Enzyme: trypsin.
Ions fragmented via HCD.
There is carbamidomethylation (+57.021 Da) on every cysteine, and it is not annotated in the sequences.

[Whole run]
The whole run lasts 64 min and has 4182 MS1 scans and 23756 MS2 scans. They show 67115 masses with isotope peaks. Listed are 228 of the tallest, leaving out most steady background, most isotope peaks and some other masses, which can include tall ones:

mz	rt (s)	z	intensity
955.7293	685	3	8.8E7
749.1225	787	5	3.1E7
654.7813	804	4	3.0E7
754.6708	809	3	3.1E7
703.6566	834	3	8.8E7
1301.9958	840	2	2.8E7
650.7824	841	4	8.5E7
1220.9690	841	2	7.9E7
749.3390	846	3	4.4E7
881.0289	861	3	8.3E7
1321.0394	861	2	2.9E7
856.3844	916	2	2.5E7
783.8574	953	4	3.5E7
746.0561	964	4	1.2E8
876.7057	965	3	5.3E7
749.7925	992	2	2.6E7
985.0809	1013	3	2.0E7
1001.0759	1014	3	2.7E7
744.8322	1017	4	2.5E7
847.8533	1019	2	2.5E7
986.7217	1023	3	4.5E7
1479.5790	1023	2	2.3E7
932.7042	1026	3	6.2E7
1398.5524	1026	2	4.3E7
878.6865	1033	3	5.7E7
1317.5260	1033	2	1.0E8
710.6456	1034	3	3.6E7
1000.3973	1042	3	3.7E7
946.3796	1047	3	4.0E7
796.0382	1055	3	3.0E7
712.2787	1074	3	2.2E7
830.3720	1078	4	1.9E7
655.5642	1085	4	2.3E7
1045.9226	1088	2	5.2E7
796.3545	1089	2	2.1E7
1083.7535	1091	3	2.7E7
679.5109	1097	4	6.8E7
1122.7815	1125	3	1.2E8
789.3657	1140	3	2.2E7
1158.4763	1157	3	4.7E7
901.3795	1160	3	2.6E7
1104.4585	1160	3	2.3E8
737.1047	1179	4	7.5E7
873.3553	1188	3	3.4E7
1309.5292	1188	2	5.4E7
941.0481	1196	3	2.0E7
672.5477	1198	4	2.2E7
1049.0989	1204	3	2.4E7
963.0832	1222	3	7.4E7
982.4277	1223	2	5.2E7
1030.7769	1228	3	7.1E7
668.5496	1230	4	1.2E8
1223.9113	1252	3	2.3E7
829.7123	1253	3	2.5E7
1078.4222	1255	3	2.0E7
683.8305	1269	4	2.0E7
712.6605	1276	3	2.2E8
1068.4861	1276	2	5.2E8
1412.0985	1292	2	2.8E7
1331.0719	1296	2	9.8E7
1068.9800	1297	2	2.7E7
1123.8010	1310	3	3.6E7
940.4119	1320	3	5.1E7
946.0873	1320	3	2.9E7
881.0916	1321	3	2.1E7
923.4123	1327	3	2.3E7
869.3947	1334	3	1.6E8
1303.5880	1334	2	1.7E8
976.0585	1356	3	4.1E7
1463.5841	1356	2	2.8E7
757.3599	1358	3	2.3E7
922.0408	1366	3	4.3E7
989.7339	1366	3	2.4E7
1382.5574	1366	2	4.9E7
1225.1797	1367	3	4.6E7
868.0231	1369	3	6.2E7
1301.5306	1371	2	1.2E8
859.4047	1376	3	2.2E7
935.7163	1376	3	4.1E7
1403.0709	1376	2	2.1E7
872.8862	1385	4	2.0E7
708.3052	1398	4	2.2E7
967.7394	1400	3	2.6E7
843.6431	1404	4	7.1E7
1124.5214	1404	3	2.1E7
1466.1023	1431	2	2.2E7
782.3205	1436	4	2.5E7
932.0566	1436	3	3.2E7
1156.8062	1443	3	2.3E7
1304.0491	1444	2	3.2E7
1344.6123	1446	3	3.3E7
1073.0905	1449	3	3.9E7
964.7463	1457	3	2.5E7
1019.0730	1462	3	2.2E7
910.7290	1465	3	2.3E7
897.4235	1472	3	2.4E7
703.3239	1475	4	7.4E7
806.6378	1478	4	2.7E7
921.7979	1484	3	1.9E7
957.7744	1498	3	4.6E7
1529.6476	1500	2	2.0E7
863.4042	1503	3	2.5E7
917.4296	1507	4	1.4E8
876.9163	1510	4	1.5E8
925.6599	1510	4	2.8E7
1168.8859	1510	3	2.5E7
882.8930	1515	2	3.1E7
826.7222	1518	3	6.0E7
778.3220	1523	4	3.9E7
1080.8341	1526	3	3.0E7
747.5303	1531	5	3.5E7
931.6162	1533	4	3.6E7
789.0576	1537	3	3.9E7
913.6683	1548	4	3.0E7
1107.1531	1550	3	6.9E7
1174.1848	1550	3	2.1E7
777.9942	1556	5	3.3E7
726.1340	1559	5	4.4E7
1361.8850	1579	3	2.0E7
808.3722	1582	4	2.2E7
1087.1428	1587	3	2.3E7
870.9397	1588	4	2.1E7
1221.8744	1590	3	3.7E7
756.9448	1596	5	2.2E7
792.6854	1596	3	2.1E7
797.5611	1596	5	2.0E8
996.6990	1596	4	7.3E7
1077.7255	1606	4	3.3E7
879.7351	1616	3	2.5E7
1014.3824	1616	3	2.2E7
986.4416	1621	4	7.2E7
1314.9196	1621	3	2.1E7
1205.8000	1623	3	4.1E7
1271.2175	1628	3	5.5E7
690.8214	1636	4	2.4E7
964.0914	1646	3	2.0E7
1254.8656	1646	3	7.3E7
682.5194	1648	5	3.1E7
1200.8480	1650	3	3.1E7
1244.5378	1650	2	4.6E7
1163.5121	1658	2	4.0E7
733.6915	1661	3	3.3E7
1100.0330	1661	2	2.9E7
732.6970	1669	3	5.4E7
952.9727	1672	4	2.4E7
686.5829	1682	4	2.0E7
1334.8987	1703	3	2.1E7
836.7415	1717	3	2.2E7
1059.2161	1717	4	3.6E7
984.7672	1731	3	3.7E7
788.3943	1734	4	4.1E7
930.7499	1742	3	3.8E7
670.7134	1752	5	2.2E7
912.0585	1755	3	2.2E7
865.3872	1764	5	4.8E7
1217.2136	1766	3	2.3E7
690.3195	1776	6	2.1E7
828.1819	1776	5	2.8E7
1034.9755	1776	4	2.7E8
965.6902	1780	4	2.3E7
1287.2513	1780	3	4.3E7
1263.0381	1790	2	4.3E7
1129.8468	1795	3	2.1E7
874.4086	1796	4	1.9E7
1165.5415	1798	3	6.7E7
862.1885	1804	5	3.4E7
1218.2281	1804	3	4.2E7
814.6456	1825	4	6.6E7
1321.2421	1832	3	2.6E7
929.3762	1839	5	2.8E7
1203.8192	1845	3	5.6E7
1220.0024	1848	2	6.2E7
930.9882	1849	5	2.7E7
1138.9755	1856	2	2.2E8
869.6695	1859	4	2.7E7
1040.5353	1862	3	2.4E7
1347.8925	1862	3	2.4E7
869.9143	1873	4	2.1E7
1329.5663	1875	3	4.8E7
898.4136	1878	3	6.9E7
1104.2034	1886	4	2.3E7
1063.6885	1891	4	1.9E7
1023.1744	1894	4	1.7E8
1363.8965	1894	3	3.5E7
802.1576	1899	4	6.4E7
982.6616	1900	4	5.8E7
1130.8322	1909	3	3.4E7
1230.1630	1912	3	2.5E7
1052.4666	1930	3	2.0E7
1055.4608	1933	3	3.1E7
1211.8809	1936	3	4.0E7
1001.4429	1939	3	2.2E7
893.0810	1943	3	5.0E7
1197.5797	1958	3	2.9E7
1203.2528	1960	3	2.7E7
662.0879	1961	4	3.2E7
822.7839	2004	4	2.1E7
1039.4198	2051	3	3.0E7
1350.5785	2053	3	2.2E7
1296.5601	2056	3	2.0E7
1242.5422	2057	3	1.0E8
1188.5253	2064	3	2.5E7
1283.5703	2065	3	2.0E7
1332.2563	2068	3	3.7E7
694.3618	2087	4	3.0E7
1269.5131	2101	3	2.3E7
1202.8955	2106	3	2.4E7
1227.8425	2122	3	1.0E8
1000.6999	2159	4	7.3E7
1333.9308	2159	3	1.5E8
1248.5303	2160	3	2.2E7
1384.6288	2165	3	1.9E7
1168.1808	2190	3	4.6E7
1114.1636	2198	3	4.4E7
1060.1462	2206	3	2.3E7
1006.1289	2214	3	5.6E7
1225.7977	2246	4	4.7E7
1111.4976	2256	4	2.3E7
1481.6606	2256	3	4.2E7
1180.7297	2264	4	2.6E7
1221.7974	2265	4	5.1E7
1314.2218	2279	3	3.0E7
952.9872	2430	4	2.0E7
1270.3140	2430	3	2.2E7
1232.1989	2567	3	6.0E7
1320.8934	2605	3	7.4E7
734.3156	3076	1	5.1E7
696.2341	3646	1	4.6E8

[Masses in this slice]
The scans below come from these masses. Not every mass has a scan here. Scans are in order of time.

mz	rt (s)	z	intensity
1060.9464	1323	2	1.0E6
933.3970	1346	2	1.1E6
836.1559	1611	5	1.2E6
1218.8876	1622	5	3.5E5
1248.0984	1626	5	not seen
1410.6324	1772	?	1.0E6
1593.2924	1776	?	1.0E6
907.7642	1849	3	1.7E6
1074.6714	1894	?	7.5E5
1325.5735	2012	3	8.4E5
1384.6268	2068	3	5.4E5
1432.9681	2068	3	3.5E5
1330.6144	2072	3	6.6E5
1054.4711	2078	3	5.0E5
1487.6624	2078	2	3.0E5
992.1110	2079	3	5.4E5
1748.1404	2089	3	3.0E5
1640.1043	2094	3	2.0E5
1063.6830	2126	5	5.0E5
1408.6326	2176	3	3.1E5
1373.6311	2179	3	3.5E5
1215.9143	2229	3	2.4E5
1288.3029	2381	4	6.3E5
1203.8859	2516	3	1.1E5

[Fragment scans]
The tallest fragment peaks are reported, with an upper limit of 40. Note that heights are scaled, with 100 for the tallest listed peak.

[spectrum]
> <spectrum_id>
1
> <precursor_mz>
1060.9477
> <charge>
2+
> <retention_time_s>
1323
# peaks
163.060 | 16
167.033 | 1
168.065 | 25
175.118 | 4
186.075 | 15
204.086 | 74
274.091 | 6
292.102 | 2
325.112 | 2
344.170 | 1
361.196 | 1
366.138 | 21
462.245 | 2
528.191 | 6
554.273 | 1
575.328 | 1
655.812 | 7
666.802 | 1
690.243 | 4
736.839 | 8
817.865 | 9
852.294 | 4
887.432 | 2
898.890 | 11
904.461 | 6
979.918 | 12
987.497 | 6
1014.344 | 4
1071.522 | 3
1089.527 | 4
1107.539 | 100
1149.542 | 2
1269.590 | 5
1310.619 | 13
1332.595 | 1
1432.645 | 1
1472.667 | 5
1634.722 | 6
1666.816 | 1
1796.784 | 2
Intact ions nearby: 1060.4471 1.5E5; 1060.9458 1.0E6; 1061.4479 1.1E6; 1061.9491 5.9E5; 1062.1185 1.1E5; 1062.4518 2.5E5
Annotated peaks: 175.118: y1 +R | 361.196: y2 +W | 462.245: y3 +T | 575.328: y4 +L | 344.170: y2-17 | 168.065: ox HexNAc-2H2O | 186.075: ox HexNAc-H2O | 204.086: ox HexNAc | 366.138: ox HexHexNAc | 528.191: ox Hex2HexNAc | 554.273: Y1^2 | 655.812: Y2^2 | 736.839: Y3^2 | 817.865: Y4^2 | 898.890: Y5^2 | 904.461: Y0 | 1107.539: Y1 | 1310.619: Y2 | 1472.667: Y3 | 1634.722: Y4 | 1796.784: Y5
Best hit: GASNLTWR with an N-glycan of about 1216 Da, composition not settled
Estimated confidence: 90%

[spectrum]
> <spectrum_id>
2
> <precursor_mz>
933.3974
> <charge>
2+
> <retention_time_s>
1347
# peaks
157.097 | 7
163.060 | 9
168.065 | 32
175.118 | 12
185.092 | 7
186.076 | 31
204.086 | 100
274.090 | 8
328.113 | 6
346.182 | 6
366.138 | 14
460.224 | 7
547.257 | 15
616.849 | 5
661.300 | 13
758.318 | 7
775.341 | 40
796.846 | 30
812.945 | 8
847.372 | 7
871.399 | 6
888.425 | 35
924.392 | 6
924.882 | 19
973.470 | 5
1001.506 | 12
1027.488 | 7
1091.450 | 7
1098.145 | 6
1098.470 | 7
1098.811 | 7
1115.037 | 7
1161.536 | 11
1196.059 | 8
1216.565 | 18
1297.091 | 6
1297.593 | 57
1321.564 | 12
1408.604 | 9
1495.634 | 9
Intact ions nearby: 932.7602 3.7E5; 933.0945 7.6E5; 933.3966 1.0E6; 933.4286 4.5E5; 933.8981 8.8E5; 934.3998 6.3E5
Annotated peaks: 175.118: y1 +R | 346.182: y3 +GN | 460.224: y4 +N | 547.257: y5 +S | 661.300: y6 +N | 775.341: y7 +N | 888.425: y8 +I | 1001.506: y9 +I | 1161.536: y10 +C | 1321.564: y11 +C | 1408.604: y12 +S | 1495.634: y13 +S | 796.846: y14^2 +P | 847.372: y15^2 +T | 1091.450: b10 | 758.318: y7-17 | 871.399: y8-17 | 924.392: p-18^2 | 924.882: p-17^2 | 157.097: PS-28 internal | 185.092: PS internal
Best hit: GDTPSSCCIINNSNGNR
Estimated confidence: 99%

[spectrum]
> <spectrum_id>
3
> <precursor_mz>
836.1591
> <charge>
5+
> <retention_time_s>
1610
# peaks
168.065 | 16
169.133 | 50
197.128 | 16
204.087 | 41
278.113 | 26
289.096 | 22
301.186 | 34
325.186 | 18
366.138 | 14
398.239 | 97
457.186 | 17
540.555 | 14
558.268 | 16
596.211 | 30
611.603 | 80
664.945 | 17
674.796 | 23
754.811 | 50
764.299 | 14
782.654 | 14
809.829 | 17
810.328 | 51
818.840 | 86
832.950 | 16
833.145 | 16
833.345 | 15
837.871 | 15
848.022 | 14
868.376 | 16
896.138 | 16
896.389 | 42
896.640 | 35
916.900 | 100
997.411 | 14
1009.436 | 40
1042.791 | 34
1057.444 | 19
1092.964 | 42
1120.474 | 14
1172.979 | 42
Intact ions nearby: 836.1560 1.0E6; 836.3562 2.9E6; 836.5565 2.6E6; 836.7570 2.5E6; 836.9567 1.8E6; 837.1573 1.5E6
Annotated peaks: 301.186: y3 +PGK | 398.239: y4 +P | 558.268: y5 +C | 1120.474: y10 | 674.796: y12^2 +VE | 754.811: y13^2 +C | 818.840: y14^2 +Q | 868.376: y15^2 +V | 916.900: y16^2 +P | 611.603: y16^3 | 664.945: y17^3 +C | 1009.436: y26^3 | 278.113: b2 +YN | 596.211: b5 +SCA | 764.299: b7 +PA | 1057.444: b18^2 | 1092.964: b19^2 +A | 1172.979: b20^2 +C | 809.829: y14-18^2 | 810.328: y14-17^2 | 169.133: PV-28 internal | 197.128: PV internal | 289.096: CQ internal | 325.186: PVQ internal | 457.186: PACQ internal
Best hit: YNSCAPACQVTCQHPEPLACPVQCVEGCHAHCPPGK
Estimated confidence: 90%

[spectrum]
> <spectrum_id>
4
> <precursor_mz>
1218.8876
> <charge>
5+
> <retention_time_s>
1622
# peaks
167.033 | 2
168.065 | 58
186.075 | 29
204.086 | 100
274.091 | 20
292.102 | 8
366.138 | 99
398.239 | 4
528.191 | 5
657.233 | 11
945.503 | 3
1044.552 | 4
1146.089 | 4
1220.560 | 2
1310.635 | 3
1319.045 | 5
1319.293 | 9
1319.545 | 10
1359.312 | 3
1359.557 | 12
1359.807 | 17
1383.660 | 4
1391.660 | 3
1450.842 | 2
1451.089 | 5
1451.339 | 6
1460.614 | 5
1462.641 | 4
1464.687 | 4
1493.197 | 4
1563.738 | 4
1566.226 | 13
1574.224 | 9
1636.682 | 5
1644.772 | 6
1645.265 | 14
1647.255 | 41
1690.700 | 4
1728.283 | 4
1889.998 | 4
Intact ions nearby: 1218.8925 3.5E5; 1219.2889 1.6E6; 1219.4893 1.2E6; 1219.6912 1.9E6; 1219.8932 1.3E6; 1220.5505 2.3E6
Annotated peaks: nothing assigned
Best hit: not identified

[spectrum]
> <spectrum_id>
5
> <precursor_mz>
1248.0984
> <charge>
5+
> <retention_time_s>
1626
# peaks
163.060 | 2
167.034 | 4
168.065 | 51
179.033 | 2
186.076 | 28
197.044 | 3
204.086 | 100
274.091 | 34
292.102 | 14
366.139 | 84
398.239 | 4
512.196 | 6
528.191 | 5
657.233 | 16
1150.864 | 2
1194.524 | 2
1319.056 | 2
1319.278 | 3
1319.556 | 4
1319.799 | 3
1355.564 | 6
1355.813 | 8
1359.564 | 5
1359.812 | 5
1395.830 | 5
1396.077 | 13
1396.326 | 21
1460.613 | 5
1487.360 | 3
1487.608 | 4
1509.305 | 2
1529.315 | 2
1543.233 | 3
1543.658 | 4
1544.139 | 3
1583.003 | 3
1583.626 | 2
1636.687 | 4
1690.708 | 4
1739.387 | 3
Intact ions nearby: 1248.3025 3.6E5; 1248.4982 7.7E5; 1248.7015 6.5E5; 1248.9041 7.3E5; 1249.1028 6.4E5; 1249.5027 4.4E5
Annotated peaks: nothing assigned
Best hit: no reliable match

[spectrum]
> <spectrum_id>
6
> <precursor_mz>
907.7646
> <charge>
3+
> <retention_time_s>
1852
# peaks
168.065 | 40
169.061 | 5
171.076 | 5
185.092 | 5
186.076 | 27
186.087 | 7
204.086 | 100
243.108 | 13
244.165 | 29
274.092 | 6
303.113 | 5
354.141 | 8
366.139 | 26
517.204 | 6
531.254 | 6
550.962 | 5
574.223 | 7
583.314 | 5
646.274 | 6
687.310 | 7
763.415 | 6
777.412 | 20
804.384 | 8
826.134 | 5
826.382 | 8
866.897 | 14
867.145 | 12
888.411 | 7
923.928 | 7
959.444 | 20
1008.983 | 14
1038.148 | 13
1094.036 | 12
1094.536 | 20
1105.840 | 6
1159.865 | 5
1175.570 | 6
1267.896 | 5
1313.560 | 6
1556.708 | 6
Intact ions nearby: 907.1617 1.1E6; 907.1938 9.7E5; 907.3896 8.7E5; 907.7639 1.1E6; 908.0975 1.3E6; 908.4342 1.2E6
Annotated peaks: 244.165: y2 +PK | 888.411: y17^2 | 923.928: y18^2 +A | 959.444: y19^2 +A | 1008.983: y20^2 +V | 1094.036: y22^2 +GL | 1175.570: y23^2 +Y | 804.384: b8 | 169.061: b2-18 | 354.141: b4-18 | 517.204: b5-18 | 574.223: b6-18 | 687.310: b7-18 | 186.087: AGG internal | 243.108: GGQ internal | 303.113: AAC internal | 1094.536: y22^2 M+1
Best hit: EGGQYGLVAACAAGGQGHAM[Oxidation]IVEAYPK
Estimated confidence: 90%

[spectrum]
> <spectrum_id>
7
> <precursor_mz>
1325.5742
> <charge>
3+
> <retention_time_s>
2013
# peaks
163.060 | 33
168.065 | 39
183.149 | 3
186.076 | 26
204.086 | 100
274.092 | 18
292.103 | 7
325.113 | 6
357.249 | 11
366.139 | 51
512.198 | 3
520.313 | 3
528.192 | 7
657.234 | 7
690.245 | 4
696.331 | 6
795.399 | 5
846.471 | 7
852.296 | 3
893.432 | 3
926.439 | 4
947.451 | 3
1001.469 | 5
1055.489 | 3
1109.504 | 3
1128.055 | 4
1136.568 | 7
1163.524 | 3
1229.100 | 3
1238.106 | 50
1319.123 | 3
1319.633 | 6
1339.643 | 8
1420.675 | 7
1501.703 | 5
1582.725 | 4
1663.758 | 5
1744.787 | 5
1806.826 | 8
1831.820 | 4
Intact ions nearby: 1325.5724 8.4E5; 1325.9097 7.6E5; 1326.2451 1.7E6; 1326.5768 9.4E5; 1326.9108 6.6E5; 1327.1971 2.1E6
Annotated peaks: 357.249: y3 +PIK | 520.313: y4 +Y | 846.471: y8 | 696.331: b7 | 795.399: b8 +V | 926.439: b9 +M | 1663.758: b17-18 | 168.065: ox HexNAc-2H2O | 186.076: ox HexNAc-H2O | 204.086: ox HexNAc | 366.139: ox HexHexNAc | 528.192: ox Hex2HexNAc | 893.432: Y2^3 | 947.451: Y3^3 | 1001.469: Y4^3 | 1055.489: Y5^3 | 1136.568: Y0^2 | 1238.106: Y1^2 | 1339.643: Y2^2 | 1420.675: Y3^2 | 1501.703: Y4^2 | 1582.725: Y5^2
Best hit: DSSGVIHVMLNGSEPTGAYPIK carrying about 1703 Da of N-glycan of unsettled composition
Estimated confidence: 90%

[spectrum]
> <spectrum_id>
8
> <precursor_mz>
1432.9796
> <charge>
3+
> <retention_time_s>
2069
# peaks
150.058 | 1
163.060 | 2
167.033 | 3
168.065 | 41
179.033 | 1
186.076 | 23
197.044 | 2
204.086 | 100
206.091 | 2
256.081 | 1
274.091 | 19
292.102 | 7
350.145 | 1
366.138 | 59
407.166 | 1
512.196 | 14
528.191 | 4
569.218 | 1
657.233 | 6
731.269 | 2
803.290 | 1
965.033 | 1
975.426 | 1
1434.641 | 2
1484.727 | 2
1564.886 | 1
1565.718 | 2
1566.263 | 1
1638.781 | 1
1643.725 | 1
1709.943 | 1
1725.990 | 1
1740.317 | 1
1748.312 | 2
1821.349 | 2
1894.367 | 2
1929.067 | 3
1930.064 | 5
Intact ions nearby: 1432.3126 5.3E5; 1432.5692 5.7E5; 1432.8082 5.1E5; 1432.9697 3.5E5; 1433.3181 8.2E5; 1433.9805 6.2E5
Annotated peaks: nothing assigned
Best hit: unknown

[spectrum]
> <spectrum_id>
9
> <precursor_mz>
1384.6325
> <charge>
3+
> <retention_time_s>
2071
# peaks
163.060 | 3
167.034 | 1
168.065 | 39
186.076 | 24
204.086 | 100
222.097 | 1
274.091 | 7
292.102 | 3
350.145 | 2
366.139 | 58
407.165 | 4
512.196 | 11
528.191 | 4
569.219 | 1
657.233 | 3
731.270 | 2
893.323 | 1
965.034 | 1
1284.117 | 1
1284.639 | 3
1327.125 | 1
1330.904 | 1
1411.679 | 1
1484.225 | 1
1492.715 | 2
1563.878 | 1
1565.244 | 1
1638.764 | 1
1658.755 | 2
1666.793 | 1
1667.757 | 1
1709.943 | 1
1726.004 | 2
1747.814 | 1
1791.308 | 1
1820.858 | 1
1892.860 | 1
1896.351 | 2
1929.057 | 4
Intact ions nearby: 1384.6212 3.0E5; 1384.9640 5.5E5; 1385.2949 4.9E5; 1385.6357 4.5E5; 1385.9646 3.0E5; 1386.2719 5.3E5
Annotated peaks: nothing assigned
Best hit: none found

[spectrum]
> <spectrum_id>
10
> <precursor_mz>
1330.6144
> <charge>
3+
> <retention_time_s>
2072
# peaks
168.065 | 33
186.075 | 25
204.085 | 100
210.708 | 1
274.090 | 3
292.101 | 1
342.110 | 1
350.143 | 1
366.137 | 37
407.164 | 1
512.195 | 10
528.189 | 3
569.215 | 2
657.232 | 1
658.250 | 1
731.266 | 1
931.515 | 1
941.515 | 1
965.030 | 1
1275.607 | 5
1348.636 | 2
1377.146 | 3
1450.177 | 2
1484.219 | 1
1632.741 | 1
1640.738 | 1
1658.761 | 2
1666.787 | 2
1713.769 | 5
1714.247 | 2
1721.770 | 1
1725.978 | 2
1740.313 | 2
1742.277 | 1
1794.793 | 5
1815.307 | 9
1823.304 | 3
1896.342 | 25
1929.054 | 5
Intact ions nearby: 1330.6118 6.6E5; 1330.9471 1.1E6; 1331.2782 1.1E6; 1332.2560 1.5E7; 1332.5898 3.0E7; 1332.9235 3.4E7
Annotated peaks: nothing assigned
Best hit: no confident match

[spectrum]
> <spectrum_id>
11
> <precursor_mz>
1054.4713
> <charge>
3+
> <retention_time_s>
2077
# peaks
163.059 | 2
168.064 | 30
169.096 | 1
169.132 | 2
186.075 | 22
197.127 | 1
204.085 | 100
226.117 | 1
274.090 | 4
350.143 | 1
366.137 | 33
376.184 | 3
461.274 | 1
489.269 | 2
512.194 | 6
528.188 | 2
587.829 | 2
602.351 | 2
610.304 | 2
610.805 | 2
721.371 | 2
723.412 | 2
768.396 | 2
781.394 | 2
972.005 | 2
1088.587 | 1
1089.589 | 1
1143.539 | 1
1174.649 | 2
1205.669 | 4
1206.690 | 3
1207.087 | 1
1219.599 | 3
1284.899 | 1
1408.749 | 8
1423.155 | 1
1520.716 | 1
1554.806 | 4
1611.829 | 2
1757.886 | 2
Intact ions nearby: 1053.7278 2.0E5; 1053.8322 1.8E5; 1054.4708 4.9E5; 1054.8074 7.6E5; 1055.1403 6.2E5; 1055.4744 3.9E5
Annotated peaks: 376.184: b3 +LDF | 489.269: b4 +I | 602.351: b5 +I | 461.274: a4 | 168.064: ox HexNAc-2H2O | 186.075: ox HexNAc-H2O | 204.085: ox HexNAc | 366.137: ox HexHexNAc | 512.194: ox HexHexNAcFuc | 528.188: ox Hex2HexNAc | 1205.669: Y0 | 1408.749: Y1 | 1554.806: Y1+Fuc | 1611.829: Y2 | 1757.886: Y2+Fuc
Best hit: LDFIILNETK with an N-glycan of about 1956 Da, composition not settled
Estimated confidence: 90%

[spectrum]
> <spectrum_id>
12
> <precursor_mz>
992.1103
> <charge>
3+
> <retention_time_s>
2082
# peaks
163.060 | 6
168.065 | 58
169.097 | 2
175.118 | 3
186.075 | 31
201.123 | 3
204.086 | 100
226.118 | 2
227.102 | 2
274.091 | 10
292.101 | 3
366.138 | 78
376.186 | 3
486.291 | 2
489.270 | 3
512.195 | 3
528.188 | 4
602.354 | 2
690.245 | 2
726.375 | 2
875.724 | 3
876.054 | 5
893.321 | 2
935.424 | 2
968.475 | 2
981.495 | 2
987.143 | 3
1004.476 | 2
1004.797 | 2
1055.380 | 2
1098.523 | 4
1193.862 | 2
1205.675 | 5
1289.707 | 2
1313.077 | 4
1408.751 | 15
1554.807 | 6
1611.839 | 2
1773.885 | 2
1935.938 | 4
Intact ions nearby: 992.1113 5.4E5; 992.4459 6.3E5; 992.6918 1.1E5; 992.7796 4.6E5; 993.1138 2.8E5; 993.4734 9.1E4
Annotated peaks: 376.186: b3 +LDF | 489.270: b4 +I | 602.354: b5 +I | 201.123: a2 | 168.065: ox HexNAc-2H2O | 186.075: ox HexNAc-H2O | 204.086: ox HexNAc | 366.138: ox HexHexNAc | 512.195: ox HexHexNAcFuc | 528.188: ox Hex2HexNAc | 968.475: Y4^2 | 1205.675: Y0 | 1408.751: Y1 | 1554.807: Y1+Fuc | 1611.839: Y2 | 1773.885: Y3 | 1935.938: Y4
Best hit: LDFIILNETK, glycosylated (about 1769 Da of glycan, composition uncertain)
Estimated confidence: 90%

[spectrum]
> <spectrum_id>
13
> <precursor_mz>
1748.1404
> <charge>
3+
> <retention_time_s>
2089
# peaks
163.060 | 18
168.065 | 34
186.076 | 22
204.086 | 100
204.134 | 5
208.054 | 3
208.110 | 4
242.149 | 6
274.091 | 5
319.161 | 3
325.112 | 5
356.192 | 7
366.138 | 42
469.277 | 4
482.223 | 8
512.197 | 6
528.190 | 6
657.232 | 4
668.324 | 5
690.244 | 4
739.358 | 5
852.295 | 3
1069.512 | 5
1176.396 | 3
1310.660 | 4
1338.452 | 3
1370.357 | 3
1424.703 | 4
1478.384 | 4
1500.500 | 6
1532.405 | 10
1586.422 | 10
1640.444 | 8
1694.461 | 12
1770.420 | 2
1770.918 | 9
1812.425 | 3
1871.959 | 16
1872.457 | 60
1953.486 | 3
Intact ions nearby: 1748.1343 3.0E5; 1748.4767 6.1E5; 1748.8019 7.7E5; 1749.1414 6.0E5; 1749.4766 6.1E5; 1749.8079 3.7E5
Annotated peaks: 204.134: y2 +GK | 319.161: y3 +D | 482.223: y4 +Y | 668.324: y6 +SV | 739.358: y7 +A | 1069.512: y11 | 1310.660: y13 +LQ | 242.149: b2 +IQ | 356.192: b3 +N | 469.277: b4 +I | 168.065: ox HexNAc-2H2O | 186.076: ox HexNAc-H2O | 204.086: ox HexNAc | 366.138: ox HexHexNAc | 528.190: ox Hex2HexNAc | 1770.420: Y0^2 | 1871.959: Y1^2 | 1770.918: Y0^2 M+1 | 1872.457: Y1^2 M+1
Best hit: IQNILSEKPTVTTVYANNGSVLQGSSVASVYDGK carrying about 1703 Da of N-glycan of unsettled composition
Estimated confidence: 90%

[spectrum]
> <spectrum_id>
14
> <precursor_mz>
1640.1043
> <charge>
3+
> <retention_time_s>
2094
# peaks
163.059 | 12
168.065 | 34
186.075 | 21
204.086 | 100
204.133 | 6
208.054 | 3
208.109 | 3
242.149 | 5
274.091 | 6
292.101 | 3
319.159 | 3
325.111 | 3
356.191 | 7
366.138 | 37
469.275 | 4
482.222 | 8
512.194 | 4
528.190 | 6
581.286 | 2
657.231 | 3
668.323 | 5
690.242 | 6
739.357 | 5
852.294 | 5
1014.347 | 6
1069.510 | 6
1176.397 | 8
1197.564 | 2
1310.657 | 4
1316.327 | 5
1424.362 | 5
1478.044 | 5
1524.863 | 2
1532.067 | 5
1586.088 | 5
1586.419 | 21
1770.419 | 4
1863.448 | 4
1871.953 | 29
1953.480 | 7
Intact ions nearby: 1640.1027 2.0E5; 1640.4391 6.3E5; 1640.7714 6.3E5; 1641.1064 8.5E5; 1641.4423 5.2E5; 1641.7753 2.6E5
Annotated peaks: 204.133: y2 +GK | 319.159: y3 +D | 482.222: y4 +Y | 581.286: y5 +V | 668.323: y6 +S | 739.357: y7 +A | 1069.510: y11 | 1197.564: y12 +Q | 1310.657: y13 +L | 242.149: b2 +IQ | 356.191: b3 +N | 469.275: b4 +I | 1524.863: b14 | 168.065: ox HexNAc-2H2O | 186.075: ox HexNAc-H2O | 204.086: ox HexNAc | 366.138: ox HexHexNAc | 528.190: ox Hex2HexNAc | 1478.044: Y5^3 | 1770.419: Y0^2 | 1871.953: Y1^2
Best hit: IQNILSEKPTVTTVYANNGSVLQGSSVASVYDGK carrying about 1378 Da of N-glycan of unsettled composition
Estimated confidence: 90%

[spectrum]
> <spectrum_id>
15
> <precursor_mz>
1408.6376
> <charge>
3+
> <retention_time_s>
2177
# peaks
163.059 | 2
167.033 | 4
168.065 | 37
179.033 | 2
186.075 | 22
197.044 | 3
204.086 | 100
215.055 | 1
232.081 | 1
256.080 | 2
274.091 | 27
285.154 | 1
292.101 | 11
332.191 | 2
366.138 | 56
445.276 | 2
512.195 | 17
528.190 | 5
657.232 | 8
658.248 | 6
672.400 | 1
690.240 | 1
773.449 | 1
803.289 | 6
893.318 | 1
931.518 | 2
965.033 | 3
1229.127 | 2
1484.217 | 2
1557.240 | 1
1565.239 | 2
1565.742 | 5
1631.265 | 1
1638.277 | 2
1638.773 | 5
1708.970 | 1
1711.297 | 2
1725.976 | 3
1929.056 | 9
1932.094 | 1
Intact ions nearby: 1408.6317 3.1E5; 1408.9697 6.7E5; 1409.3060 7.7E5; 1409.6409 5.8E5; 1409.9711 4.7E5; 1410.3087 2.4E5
Annotated peaks: 332.191: y3 +GQK | 445.276: y4 +L | 672.400: y7 +GAV | 773.449: y8 +T | 931.518: y10 +GT | 285.154: b3 +GLN | 168.065: ox HexNAc-2H2O | 186.075: ox HexNAc-H2O | 204.086: ox HexNAc | 274.091: ox NeuAc-H2O | 292.101: ox NeuAc | 366.138: ox HexHexNAc | 512.195: ox HexHexNAcFuc | 528.190: ox Hex2HexNAc | 657.232: ox HexHexNAcNeuAc | 965.033: Y1^2 | 1725.976: Y0 | 1929.056: Y1
Best hit: GLNIALVNGTTGAVLGQK with an N-glycan of about 2497 Da, composition not settled, taking the precursor as the M+1 isotope peak
Estimated confidence: 90%

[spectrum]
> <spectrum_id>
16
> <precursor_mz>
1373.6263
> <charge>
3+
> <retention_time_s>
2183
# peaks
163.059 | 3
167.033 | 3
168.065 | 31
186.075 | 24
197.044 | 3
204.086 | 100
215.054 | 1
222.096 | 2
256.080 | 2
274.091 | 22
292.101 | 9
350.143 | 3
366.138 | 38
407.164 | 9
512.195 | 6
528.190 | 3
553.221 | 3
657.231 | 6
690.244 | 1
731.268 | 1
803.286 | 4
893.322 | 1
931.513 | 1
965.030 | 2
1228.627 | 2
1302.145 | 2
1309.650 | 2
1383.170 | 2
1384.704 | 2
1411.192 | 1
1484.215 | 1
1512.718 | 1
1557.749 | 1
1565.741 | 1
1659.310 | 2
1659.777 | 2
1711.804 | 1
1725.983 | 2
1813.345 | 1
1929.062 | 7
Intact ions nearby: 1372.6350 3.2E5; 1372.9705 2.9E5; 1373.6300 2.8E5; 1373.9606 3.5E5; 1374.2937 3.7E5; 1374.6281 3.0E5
Annotated peaks: nothing assigned
Best hit: unknown

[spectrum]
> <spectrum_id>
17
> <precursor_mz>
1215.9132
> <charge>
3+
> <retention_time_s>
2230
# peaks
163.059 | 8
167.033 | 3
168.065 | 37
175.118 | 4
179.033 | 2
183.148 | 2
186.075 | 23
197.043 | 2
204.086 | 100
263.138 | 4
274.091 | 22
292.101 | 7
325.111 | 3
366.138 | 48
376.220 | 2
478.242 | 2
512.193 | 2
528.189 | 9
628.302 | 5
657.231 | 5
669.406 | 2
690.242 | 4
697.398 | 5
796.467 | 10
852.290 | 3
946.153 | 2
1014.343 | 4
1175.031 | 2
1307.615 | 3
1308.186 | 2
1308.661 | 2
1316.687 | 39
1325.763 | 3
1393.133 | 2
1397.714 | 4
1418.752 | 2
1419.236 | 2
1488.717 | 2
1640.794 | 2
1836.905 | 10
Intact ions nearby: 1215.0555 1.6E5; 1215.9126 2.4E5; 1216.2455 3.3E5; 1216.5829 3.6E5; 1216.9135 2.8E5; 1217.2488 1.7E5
Annotated peaks: nothing assigned
Best hit: none found

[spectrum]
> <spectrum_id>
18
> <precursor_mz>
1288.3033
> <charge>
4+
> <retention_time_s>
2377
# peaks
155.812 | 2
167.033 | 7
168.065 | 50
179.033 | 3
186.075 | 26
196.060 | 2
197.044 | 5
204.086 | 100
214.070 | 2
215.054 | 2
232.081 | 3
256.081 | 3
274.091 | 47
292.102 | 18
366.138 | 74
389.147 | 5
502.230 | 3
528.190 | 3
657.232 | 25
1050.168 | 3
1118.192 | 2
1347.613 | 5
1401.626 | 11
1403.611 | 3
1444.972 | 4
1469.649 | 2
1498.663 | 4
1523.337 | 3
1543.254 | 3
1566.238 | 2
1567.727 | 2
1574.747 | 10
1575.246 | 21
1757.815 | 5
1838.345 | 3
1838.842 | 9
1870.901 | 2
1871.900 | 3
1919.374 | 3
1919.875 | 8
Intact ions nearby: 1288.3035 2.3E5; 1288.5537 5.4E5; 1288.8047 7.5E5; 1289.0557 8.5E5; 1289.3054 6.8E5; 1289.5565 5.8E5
Annotated peaks: nothing assigned
Best hit: none found

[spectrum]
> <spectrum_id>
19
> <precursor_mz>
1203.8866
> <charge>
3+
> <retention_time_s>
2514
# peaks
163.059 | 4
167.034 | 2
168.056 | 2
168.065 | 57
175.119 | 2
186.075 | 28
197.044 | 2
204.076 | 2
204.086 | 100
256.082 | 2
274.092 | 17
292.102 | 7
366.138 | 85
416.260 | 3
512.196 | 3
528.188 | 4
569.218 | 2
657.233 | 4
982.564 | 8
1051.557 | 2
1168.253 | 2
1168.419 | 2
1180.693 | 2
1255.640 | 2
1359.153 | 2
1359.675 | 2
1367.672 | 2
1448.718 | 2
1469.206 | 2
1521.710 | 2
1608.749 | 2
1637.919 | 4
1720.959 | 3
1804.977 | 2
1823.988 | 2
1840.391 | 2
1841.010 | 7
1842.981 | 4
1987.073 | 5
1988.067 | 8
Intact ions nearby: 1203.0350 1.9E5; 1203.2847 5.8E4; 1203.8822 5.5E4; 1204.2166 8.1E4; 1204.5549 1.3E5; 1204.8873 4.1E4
Annotated peaks: 175.119: y1 +R | 416.260: y3 +QL | 982.564: y8 | 1180.693: y10 +VV | 168.065: ox HexNAc-2H2O | 186.075: ox HexNAc-H2O | 204.086: ox HexNAc | 366.138: ox HexHexNAc | 512.196: ox HexHexNAcFuc | 528.188: ox Hex2HexNAc | 1637.919: Y0 | 1841.010: Y1 | 1987.073: Y1+Fuc | 1988.067: Y1+Fuc M+1
Best hit: NLTEVVPQLLDQLR, glycosylated (about 1972 Da of glycan, composition uncertain)
Estimated confidence: 90%

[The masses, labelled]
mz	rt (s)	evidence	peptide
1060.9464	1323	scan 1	GASNLTWR with an N-glycan of about 1216 Da, composition not settled
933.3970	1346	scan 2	GDTPSSCCIINNSNGNR
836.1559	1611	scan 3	YNSCAPACQVTCQHPEPLACPVQCVEGCHAHCPPGK
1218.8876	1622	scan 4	not assigned
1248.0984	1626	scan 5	not assigned
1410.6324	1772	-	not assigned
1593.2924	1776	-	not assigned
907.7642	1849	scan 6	EGGQYGLVAACAAGGQGHAM[Oxidation]IVEAYPK
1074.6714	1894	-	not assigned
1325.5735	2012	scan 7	DSSGVIHVMLNGSEPTGAYPIK plus an N-glycan near 1703 Da; its composition is open
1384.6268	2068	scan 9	not assigned
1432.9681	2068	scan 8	not assigned
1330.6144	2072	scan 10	not assigned
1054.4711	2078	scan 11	LDFIILNETK plus an N-glycan near 1956 Da; its composition is open
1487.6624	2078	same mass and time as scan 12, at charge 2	LDFIILNETK plus an N-glycan near 1769 Da; its composition is open
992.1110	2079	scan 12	LDFIILNETK plus an N-glycan near 1769 Da; its composition is open
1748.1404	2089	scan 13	IQNILSEKPTVTTVYANNGSVLQGSSVASVYDGK carrying about 1703 Da of N-glycan of unsettled composition
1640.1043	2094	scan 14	IQNILSEKPTVTTVYANNGSVLQGSSVASVYDGK carrying about 1378 Da of N-glycan of unsettled composition
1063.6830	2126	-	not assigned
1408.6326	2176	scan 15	GLNIALVNGTTGAVLGQK carrying about 2497 Da of N-glycan of unsettled composition, taking the precursor as the M+1 isotope peak
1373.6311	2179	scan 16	not assigned
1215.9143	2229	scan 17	not assigned
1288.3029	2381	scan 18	not assigned
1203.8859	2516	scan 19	NLTEVVPQLLDQLR plus an N-glycan near 1972 Da; its composition is open